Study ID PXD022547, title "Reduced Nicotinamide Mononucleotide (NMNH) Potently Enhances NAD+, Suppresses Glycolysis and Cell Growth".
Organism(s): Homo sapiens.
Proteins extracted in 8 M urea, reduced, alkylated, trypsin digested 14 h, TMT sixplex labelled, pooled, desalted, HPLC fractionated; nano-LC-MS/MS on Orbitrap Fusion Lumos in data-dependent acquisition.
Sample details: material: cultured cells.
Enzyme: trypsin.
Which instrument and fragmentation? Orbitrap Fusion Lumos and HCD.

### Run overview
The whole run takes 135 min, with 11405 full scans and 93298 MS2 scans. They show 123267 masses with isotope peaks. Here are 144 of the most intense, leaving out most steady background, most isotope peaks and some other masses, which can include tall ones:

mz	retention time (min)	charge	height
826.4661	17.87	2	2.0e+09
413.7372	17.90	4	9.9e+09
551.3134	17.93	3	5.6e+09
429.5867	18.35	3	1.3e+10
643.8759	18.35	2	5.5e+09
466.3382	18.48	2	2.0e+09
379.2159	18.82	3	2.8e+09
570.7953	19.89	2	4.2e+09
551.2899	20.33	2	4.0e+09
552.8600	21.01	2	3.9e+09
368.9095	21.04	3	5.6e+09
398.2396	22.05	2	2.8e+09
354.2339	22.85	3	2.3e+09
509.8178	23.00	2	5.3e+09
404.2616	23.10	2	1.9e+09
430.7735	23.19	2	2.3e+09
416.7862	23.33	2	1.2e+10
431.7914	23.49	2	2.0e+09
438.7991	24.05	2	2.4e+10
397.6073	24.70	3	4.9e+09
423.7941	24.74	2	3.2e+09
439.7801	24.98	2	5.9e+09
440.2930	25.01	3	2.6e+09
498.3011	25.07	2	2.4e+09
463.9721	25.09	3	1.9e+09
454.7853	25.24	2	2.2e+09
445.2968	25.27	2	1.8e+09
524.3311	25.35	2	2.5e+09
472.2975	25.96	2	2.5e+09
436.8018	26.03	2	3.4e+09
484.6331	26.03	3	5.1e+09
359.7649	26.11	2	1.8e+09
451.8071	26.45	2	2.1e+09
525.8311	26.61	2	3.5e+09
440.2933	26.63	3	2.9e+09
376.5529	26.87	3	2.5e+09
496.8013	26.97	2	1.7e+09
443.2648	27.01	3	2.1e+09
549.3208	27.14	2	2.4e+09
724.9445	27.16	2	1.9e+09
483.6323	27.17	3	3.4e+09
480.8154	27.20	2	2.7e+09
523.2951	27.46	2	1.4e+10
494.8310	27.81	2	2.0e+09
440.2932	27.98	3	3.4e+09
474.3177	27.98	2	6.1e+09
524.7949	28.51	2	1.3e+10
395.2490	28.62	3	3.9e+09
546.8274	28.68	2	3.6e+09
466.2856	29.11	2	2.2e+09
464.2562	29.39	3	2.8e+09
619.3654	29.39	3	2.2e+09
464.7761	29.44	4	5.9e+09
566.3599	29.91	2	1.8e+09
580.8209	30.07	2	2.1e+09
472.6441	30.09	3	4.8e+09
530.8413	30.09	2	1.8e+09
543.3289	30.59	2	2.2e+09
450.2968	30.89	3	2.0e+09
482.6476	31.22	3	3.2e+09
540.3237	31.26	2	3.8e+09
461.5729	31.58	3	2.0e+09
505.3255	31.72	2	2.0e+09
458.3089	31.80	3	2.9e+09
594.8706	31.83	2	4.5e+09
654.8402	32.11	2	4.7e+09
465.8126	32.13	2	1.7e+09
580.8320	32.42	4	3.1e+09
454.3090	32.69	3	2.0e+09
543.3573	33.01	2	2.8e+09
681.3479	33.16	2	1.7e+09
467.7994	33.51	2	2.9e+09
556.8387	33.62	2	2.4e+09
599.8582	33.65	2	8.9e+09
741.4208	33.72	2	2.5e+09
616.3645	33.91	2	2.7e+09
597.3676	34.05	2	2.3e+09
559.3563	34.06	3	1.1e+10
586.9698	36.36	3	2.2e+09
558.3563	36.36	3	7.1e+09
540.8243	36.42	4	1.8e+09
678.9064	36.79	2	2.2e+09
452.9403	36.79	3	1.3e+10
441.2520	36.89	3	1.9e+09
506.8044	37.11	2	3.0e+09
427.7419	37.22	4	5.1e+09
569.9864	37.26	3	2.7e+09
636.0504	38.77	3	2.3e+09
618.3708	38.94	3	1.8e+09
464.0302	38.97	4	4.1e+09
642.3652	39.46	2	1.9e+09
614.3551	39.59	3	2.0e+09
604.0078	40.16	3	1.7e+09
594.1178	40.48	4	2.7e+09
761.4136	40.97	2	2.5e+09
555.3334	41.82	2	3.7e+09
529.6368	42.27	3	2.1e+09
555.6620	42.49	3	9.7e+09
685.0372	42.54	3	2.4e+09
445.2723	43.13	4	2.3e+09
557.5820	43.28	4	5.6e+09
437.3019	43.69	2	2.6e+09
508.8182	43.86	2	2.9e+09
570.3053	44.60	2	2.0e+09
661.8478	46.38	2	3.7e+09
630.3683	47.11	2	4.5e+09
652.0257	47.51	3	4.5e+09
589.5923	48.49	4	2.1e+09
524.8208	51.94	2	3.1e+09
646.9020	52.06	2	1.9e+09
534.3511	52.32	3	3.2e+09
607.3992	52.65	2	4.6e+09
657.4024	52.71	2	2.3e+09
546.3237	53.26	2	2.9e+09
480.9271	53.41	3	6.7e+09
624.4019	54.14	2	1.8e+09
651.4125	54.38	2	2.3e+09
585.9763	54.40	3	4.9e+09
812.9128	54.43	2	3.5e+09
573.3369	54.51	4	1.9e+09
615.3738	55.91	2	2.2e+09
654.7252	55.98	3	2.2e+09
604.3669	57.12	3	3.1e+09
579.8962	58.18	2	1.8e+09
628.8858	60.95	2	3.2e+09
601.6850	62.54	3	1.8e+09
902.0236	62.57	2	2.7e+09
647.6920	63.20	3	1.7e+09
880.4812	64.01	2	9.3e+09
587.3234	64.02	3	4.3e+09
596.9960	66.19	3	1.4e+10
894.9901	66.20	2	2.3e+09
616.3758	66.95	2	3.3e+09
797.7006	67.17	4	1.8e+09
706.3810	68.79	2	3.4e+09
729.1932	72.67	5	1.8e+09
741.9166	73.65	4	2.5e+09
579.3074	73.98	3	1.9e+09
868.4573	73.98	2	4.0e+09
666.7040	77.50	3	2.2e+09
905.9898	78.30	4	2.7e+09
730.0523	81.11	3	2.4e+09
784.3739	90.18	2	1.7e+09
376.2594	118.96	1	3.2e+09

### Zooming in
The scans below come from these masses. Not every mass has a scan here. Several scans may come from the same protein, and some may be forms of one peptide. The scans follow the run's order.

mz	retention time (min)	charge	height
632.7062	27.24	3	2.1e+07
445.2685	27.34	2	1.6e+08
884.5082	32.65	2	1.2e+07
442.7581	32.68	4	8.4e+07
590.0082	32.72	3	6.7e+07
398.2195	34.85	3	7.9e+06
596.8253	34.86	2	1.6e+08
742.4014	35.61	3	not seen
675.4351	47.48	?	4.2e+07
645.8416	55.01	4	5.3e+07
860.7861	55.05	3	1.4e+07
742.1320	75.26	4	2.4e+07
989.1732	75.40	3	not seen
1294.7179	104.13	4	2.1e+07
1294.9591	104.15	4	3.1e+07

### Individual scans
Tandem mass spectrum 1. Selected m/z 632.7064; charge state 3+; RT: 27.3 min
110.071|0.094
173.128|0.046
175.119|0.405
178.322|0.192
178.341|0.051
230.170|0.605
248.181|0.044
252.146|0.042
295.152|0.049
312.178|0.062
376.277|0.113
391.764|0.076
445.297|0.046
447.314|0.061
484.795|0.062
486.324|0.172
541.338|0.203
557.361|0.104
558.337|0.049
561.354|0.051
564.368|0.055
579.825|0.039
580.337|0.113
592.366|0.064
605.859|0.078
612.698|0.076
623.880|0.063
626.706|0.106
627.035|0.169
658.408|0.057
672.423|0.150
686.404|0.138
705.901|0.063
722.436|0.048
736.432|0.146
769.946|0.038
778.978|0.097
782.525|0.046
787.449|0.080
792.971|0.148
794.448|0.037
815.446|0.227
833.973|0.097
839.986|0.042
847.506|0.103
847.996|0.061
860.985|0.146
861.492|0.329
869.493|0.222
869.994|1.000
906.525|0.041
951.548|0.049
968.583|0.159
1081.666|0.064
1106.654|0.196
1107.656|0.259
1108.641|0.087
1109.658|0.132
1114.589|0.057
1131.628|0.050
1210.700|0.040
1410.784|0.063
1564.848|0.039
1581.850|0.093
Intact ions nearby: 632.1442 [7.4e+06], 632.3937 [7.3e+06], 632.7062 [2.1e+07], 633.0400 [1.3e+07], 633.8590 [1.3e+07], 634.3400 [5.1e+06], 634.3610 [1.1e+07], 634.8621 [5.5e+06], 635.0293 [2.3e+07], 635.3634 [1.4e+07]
Best hit: K(+229.16)QAEEIGEK(+229.16)LHR (0.80) or (+229.16)-KQAEEIGEK(+229.16)LHR (0.15)
The site of the modification is ambiguous.
From: Plectin (PLEC, Q15149)
Assignments, assuming the first: y1 175.119; y2 312.178; y4 782.525; y4++ 391.764; y6 968.583; y6++ 484.795; y7 1081.666; y7++ 541.338; y8 1210.700; y8++ 605.859; y10 1410.784; y10++ 705.901; b2 486.324; b3 557.361; b4 686.404; b5 815.446; b8 1114.589; b9++ 736.432; b10++ 792.971; y2-NH3 295.152; y6-NH3 951.548; a4 658.408; a5 787.449; precursor-H2O+++ 626.706; precursor-NH3+++ 627.035; H immonium 110.071; whole tag 230.170

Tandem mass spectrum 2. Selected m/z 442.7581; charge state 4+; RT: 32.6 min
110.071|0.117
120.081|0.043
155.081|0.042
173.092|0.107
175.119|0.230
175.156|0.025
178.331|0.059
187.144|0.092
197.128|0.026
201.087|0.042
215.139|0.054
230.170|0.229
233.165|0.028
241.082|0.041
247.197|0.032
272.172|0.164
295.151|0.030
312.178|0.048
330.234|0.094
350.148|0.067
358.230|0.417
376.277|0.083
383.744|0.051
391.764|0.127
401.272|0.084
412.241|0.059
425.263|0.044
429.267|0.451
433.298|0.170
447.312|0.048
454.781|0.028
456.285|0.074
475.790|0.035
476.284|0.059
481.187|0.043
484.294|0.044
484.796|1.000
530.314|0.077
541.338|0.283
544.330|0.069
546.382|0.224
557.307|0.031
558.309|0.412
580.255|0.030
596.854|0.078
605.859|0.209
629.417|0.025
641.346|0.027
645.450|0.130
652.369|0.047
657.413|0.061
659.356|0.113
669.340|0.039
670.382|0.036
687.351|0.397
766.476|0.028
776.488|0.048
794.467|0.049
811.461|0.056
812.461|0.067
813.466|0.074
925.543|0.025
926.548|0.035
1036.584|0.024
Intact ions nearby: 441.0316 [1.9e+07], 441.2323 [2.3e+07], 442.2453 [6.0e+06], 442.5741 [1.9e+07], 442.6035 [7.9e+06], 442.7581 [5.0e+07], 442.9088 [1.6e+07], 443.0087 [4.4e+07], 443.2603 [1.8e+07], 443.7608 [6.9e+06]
Best hit: (+229.16)-QAEEIGEK(+229.16)LHR (0.99)
From: Plectin (PLEC, Q15149)
Assignments: y1 175.119; y2 312.178; y3 425.263; y4++ 391.764; y5++ 456.285; y6++ 484.796; y7++ 541.338; y8++ 605.859; y9++ 670.382; b1 358.230; b2 429.267; b3 558.309; b4 687.351; y2-NH3 295.151; y6-H2O++ 475.790; y6-NH3++ 476.284; y8-H2O++ 596.854; b2-NH3 412.241; b4-H2O 669.340; a1 330.234; a2 401.272; a3 530.314; a4 659.356; internal AE-CO 173.092; internal AE 201.087; internal GEK(+229.16) 544.330; internal IGEK(+229.16) 657.413; H immonium 110.071; whole tag 230.170

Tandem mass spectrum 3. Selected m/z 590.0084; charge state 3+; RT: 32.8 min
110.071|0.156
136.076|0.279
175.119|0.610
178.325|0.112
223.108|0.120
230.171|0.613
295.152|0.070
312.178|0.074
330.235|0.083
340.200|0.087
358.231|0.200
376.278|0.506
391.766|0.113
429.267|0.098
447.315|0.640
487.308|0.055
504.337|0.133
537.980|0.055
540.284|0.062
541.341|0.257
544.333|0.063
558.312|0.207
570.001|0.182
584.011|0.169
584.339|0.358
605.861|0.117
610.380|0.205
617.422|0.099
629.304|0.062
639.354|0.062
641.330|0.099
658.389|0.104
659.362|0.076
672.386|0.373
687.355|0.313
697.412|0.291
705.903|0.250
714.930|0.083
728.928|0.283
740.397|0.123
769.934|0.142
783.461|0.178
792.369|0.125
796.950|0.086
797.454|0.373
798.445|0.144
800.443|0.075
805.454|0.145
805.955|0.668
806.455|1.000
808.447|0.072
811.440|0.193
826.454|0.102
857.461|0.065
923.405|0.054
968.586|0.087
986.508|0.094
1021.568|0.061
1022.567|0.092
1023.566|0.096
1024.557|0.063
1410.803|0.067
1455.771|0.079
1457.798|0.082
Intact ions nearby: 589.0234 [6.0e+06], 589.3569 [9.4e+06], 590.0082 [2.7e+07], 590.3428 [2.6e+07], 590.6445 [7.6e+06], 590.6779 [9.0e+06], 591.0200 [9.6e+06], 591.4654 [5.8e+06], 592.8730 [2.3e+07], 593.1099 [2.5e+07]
The same neutral mass as scan 2, at another charge and at about the same time. Recurring here: that scan's b2, b3, b4, y1, y2, y4++, y7++ and y8++.
Best hit: (+229.16)-QAEEIGEK(+229.16)LHR (0.99)
From: Plectin (PLEC, Q15149)
Assignments: y1 175.119; y2 312.178; y4++ 391.766; y6 968.586; y7++ 541.341; y8++ 605.861; y10 1410.803; y10++ 705.903; b1 358.231; b2 429.267; b3 558.312; b4 687.355; b5 800.443; b6 857.461; b7 986.508; b8++ 672.386; b9++ 728.928; b10++ 797.454; y2-NH3 295.152; a1 330.235; a4 659.362; precursor-H2O+++ 584.011; precursor-NH3+++ 584.339; internal GEK(+229.16) 544.333; H immonium 110.071; whole tag 230.171

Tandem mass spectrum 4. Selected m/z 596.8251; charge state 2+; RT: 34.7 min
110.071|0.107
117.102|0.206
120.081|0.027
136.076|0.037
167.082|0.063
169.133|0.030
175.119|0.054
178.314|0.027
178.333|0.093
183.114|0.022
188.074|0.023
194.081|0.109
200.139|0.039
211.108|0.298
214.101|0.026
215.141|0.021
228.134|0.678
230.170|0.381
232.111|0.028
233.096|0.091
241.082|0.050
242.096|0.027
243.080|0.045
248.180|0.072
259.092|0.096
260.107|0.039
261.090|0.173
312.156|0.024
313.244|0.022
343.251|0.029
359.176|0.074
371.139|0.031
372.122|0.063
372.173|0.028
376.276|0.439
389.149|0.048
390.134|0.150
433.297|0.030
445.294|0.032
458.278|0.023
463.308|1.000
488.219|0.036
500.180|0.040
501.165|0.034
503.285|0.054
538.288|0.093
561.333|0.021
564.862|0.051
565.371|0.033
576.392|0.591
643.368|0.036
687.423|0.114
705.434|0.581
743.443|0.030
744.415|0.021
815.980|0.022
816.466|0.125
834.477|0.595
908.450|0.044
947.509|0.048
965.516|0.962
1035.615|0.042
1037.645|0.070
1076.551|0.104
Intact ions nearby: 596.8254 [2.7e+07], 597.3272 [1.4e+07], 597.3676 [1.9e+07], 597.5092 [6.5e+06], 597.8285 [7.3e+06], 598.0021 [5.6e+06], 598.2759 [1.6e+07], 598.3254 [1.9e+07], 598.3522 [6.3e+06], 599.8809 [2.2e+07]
Best hit: VQMEELSK(+229.16) (0.99)
From: Plectin (PLEC, Q15149)
Assignments: y1 376.276; y2 463.308; y3 576.392; y4 705.434; y5 834.477; y6 965.516; b2 228.134; b3 359.176; b4 488.219; y2-H2O 445.294; y4-H2O 687.423; y5-H2O 816.466; y6-H2O 947.509; y7-NH3 1076.551; y7-H2O++ 538.288; b2-NH3 211.108; a2 200.139; internal QM-CO 232.111; internal ME-CO 233.096; internal EE-H2O 241.082; internal ME-H2O 243.080; internal EE 259.092; internal QM 260.107; internal ME 261.090; internal QME-H2O 371.139; internal MEE-H2O 372.122; internal QME 389.149; internal MEE 390.134; whole tag 230.170

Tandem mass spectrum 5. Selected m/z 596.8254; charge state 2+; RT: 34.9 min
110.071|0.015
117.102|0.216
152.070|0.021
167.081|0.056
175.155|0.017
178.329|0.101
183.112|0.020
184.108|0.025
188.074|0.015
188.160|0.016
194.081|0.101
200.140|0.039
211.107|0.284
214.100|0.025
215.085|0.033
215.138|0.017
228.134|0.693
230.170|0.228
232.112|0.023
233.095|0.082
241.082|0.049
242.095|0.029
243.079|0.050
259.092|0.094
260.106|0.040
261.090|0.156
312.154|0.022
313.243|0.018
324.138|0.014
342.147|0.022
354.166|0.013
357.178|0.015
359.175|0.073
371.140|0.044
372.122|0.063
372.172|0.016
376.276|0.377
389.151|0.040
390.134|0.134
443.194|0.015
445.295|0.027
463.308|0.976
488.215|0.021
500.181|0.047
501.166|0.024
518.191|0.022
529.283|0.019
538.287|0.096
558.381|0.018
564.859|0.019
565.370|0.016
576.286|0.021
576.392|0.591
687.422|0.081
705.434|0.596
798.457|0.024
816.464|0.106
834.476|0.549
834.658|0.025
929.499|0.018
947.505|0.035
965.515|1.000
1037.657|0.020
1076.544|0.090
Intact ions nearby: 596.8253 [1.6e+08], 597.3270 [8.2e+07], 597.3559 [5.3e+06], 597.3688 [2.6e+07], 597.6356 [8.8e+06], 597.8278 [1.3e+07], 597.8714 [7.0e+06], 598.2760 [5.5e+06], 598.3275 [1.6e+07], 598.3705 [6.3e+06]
The same precursor as scan 4 and at about the same time. Shared peaks include scan 4's b3, b4, y1, y2, y3, y4, y5 and y6.
Best hit: VQMEELSK(+229.16) (0.99)
From: Plectin (PLEC, Q15149)
Assignments: y1 376.276; y2 463.308; y3 576.392; y4 705.434; y5 834.476; y6 965.515; b2 228.134; b3 359.175; b4 488.215; y2-H2O 445.295; y3-H2O 558.381; y4-H2O 687.422; y5-H2O 816.464; y6-H2O 947.505; y7-NH3 1076.544; y7-H2O++ 538.287; b2-NH3 211.107; b3-NH3 342.147; a2 200.140; internal QM-CO 232.112; internal ME-CO 233.095; internal EE-H2O 241.082; internal ME-H2O 243.079; internal EE 259.092; internal QM 260.106; internal ME 261.090; internal QME-H2O 371.140; internal MEE-H2O 372.122; internal QME 389.151; internal MEE 390.134; internal QMEE 518.191; whole tag 230.170

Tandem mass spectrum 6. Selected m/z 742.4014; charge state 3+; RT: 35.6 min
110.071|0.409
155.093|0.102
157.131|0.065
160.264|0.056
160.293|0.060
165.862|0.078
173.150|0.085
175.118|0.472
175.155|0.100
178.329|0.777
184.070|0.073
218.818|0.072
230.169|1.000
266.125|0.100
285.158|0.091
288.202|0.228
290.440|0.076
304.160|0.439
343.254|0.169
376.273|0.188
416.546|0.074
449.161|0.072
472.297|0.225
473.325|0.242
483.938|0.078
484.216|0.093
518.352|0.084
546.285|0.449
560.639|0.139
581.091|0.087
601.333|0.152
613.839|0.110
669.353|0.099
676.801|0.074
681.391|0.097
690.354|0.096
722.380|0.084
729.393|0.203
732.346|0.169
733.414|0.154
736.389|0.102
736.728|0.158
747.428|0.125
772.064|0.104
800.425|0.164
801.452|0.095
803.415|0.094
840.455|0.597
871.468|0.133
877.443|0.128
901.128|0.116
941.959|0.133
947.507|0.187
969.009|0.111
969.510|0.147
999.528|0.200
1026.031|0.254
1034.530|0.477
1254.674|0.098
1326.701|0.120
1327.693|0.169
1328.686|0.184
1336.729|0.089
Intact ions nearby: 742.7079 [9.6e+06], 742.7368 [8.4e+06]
Best hit: (+229.16)-LEEQAAQHK(+229.16)ADIEER (0.99)
From: Plectin (PLEC, Q15149)
Assignments: y1 175.118; y2 304.160; y4 546.285; y6 732.346; y8++ 613.839; y13++ 877.443; y14++ 941.959; b1 343.254; b2 472.297; b3 601.333; b4 729.393; b5 800.425; b6 871.468; b7 999.528; b9++ 747.428; b11++ 840.455; b14++ 1026.031; y9-H2O 1336.729; y9-NH3++ 669.353; precursor-H2O+++ 736.389; precursor-NH3+++ 736.728; internal QH 266.125; H immonium 110.071; whole tag 230.169

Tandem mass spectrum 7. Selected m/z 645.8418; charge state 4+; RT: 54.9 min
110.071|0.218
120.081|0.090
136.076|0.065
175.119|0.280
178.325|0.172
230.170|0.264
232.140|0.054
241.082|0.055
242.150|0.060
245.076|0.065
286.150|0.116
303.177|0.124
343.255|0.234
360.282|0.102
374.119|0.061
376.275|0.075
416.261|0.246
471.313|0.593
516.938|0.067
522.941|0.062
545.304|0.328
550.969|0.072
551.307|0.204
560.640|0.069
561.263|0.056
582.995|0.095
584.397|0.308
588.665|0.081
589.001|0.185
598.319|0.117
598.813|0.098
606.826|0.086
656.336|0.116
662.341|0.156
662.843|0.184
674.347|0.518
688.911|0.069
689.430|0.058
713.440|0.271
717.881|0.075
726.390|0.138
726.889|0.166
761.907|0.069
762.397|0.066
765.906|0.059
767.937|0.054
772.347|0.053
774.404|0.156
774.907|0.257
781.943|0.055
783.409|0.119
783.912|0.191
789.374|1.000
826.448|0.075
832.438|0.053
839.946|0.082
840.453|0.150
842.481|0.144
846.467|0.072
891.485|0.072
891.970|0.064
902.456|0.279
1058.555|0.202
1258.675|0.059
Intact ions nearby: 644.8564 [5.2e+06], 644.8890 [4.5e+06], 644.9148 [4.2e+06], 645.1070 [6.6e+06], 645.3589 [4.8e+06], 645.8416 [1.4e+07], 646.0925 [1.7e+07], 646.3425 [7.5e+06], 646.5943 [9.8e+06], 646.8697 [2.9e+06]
Best hit: LQLEETDHQK(+229.16)NLLDEELQR (0.99)
From: Plectin (PLEC, Q15149)
Assignments: y1 175.119; y2 303.177; y3 416.261; y4 545.304; y5 674.347; y6 789.374; y7 902.456; b2 242.150; b10++ 726.390; b11++ 783.409; b12++ 839.946; y2-NH3 286.150; y5-H2O 656.336; y6-NH3 772.347; b10-NH3++ 717.881; b11-H2O++ 774.404; internal DE 245.076; internal DEE 374.119; H immonium 110.071; whole tag 230.170; b10++ isotope 726.889; b11-H2O++ isotope 774.907; b11++ isotope 783.912; b12++ isotope 840.453

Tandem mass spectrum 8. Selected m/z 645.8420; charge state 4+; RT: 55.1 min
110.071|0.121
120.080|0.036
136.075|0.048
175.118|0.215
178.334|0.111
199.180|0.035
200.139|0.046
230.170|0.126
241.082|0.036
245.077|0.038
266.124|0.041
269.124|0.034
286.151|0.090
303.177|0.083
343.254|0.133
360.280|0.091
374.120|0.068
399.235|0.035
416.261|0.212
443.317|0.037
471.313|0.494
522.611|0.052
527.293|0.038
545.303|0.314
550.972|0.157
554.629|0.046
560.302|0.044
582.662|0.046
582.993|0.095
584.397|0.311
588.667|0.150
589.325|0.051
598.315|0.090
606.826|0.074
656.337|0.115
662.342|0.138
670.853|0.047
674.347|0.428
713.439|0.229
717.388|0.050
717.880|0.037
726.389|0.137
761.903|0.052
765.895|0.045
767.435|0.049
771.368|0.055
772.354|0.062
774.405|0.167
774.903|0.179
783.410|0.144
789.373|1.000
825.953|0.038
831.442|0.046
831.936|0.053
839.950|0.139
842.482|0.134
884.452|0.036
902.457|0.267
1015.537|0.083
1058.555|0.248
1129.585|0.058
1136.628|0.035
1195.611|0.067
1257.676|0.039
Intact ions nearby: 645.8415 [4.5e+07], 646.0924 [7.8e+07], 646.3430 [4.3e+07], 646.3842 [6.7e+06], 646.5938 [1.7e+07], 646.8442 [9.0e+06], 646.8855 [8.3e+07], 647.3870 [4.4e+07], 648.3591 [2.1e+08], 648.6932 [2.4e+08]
Same precursor as scan 7 and at about the same time. The peaks in common include scan 7's b12++, y1, y2, y3, y4, y5, y6 and y7.
Best hit: LQLEETDHQK(+229.16)NLLDEELQR (0.99)
From: Plectin (PLEC, Q15149)
Assignments: y1 175.118; y2 303.177; y3 416.261; y4 545.303; y5 674.347; y6 789.373; y7 902.457; y8 1015.537; y9 1129.585; b10++ 726.389; b11++ 783.410; b11+++ 522.611; b12++ 839.950; b12+++ 560.302; y2-NH3 286.151; y3-NH3 399.235; y4-H2O 527.293; y5-H2O 656.337; y6-H2O 771.368; y6-NH3 772.354; y7-H2O 884.452; b10-H2O++ 717.388; b10-NH3++ 717.880; b11-H2O++ 774.405; b11-NH3++ 774.903; b12-NH3++ 831.442; internal DE 245.077; internal HQ 266.124; internal DEE 374.120; H immonium 110.071; whole tag 230.170

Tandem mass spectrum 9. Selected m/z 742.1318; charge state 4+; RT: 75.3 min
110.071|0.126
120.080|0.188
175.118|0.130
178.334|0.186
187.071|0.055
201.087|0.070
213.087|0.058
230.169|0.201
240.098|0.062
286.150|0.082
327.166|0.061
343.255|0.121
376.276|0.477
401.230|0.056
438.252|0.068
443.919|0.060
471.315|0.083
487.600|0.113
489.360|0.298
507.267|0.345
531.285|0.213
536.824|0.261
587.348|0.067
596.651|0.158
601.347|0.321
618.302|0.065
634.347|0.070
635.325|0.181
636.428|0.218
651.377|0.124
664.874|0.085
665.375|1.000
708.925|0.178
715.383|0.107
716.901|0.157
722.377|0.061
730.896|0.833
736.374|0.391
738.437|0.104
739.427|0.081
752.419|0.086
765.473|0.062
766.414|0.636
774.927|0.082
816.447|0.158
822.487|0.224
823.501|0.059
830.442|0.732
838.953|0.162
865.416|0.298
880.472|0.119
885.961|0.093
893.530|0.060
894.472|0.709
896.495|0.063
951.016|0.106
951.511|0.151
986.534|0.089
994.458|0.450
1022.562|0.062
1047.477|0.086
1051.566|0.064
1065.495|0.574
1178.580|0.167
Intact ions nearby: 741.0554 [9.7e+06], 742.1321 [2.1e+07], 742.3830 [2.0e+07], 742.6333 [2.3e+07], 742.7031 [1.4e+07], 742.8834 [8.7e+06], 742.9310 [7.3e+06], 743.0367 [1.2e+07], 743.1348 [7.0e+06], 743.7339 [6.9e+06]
Best hit: (+229.16)-LQEDK(+229.16)EQMAQQLAEETQGFQR (0.99)
From: Plectin (PLEC, Q15149)
Assignments: y1 175.118; y4 507.267; y5 635.325; y6 736.374; y7 865.416; y8 994.458; y9 1065.495; y10 1178.580; b1 343.255; b2 471.315; b4 715.383; b5++ 536.824; b6++ 601.347; b7++ 665.375; b8++ 730.896; b9++ 766.414; b10++ 830.442; b11++ 894.472; b12++ 951.016; b13++ 986.534; y2-NH3 286.150; y5-NH3 618.302; y9-H2O 1047.477; b8-NH3++ 722.377; b11-NH3++ 885.961; internal AE 201.087; F immonium 120.080; whole tag 230.169; b12++ isotope 951.511

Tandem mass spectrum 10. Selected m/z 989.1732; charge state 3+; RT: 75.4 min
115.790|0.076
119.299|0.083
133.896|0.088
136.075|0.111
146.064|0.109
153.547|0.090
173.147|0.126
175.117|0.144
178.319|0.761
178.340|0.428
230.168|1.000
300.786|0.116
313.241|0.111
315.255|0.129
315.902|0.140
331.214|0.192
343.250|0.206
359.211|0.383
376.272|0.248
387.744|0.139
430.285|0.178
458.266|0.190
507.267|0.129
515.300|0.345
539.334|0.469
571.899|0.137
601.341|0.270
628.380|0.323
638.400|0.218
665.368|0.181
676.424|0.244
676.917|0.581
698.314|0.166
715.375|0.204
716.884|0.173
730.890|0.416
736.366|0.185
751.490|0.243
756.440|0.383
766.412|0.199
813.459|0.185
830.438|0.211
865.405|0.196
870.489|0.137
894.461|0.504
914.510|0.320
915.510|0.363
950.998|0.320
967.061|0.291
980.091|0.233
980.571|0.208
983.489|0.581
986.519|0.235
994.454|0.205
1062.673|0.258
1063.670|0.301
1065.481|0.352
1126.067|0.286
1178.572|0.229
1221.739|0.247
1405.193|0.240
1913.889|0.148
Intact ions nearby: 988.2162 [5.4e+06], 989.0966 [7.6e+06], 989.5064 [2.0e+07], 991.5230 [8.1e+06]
Same neutral mass as scan 9, in a different charge state and at about the same time. Shared peaks include that scan's b13++, y1, y4, y6, y7, y8, y9 and y10.
Best hit: (+229.16)-LQEDK(+229.16)EQMAQQLAEETQGFQR (0.99)
From: Plectin (PLEC, Q15149)
Assignments: y1 175.117; y4 507.267; y6 736.366; y7 865.405; y8 994.454; y9 1065.481; y10 1178.572; y17++ 1126.067; b1 343.250; b4 715.375; b6++ 601.341; b7++ 665.368; b8++ 730.890; b9++ 766.412; b10++ 830.438; b11++ 894.461; b12++ 950.998; b13++ 986.519; a1 315.255; precursor-NH3+++ 983.489; whole tag 230.168

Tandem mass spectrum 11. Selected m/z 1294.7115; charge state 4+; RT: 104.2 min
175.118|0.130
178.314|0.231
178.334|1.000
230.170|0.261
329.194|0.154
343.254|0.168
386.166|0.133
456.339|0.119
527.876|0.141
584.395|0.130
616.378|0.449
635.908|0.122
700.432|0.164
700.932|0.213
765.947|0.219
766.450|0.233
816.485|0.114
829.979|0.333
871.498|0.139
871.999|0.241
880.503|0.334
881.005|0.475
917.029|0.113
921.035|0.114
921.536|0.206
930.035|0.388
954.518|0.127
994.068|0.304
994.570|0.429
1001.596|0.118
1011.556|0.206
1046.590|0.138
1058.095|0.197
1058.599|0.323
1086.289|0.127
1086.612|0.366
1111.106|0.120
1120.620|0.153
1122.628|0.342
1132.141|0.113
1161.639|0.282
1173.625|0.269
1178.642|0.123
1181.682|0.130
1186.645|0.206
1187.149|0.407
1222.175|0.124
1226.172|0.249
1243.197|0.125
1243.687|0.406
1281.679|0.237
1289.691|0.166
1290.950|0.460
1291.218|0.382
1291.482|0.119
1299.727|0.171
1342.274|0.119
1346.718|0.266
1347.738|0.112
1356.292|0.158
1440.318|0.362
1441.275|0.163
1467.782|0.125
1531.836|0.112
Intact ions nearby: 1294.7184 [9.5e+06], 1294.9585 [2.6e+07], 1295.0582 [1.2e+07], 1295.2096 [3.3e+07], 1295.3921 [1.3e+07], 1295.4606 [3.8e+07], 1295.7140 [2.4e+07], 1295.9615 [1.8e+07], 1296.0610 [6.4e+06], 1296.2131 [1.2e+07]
Best hit: (+229.16)-LLQLK(+229.16)SEEMQTVQQEQLLQETQALQQSFLSEK(+229.16)DSLLQR (0.99)
From: Plectin (PLEC, Q15149)
Assignments: y1 175.118; y5 616.378; y14++ 954.518; y16++ 1046.590; y20++ 1289.691; b1 343.254; b2 456.339; b3 584.395; b5++ 527.876; b7++ 635.908; b8++ 700.432; b9++ 765.947; b10++ 829.979; b11++ 880.503; b12++ 930.035; b13++ 994.068; b14++ 1058.095; b15++ 1122.628; b16++ 1186.645; b17++ 1243.197; b18++ 1299.727; b11-H2O++ 871.498; b11-NH3++ 871.999; b12-H2O++ 921.035; b12-NH3++ 921.536; b18-NH3++ 1291.218; internal QQE 386.166; whole tag 230.170; b8++ isotope 700.932; b9++ isotope 766.450; b11++ isotope 881.005; b13++ isotope 994.570; b14++ isotope 1058.599; b16++ isotope 1187.149

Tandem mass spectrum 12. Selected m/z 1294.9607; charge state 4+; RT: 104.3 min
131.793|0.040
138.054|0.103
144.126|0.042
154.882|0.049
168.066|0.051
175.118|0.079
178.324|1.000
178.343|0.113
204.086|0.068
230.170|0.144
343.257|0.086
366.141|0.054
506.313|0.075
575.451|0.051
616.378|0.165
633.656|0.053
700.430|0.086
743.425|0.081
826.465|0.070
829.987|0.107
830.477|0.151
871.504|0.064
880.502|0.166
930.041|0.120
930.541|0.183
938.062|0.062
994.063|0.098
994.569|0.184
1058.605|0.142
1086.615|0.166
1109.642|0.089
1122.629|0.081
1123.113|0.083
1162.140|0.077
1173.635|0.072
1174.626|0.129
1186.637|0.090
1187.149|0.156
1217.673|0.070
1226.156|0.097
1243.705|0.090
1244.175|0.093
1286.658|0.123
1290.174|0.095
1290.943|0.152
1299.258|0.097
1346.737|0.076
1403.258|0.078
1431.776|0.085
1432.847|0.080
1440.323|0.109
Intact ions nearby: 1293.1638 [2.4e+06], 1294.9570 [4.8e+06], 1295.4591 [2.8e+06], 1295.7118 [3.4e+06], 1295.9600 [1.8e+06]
Best hit: (+229.16)-LLQLK(+229.16)SEEMQTVQQEQLLQETQALQQSFLSEK(+229.16)DSLLQR via the M+1 peak (0.75)
From: Plectin (PLEC, Q15149), if the peptide is right
Assignments: y1 175.118; y5 616.378; y12++ 826.465; b1 343.257; b8++ 700.430; b10++ 829.987; b11++ 880.502; b12++ 930.041; b13++ 994.063; b15++ 1122.629; b16++ 1186.637; b11-H2O++ 871.504; whole tag 230.170; b12++ isotope 930.541; b13++ isotope 994.569; b16++ isotope 1187.149

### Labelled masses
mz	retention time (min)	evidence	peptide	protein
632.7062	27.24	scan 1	K(+229.16)QAEEIGEK(+229.16)LHR (site uncertain)	PLEC
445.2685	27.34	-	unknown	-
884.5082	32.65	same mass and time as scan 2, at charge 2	(+229.16)-QAEEIGEK(+229.16)LHR	PLEC
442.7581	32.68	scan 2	(+229.16)-QAEEIGEK(+229.16)LHR	PLEC
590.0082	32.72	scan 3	(+229.16)-QAEEIGEK(+229.16)LHR	PLEC
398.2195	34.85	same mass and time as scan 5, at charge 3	VQMEELSK(+229.16)	PLEC
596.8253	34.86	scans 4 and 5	VQMEELSK(+229.16)	PLEC
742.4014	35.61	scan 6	(+229.16)-LEEQAAQHK(+229.16)ADIEER	PLEC
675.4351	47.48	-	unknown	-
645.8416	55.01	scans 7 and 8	LQLEETDHQK(+229.16)NLLDEELQR	PLEC
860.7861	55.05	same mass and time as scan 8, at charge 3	LQLEETDHQK(+229.16)NLLDEELQR	PLEC
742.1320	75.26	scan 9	(+229.16)-LQEDK(+229.16)EQMAQQLAEETQGFQR	PLEC
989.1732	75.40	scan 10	(+229.16)-LQEDK(+229.16)EQMAQQLAEETQGFQR	PLEC
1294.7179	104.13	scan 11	(+229.16)-LLQLK(+229.16)SEEMQTVQQEQLLQETQALQQSFLSEK(+229.16)DSLLQR	PLEC
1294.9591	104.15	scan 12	(+229.16)-LLQLK(+229.16)SEEMQTVQQEQLLQETQALQQSFLSEK(+229.16)DSLLQR via the M+1 peak (uncertain)	PLEC, if the peptide is right

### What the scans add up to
- Scans 1, 2, 3, 4, 5, 6, 7, 8, 9, 10 and 11: 7 peptides of Plectin (PLEC, Q15149). These scans cover residues 2017-2031, 2330-2348, 2372-2379, 2483-2503, 2545-2556 and 2605-2642 of its 4684 residues. Scan 12 may belong here too.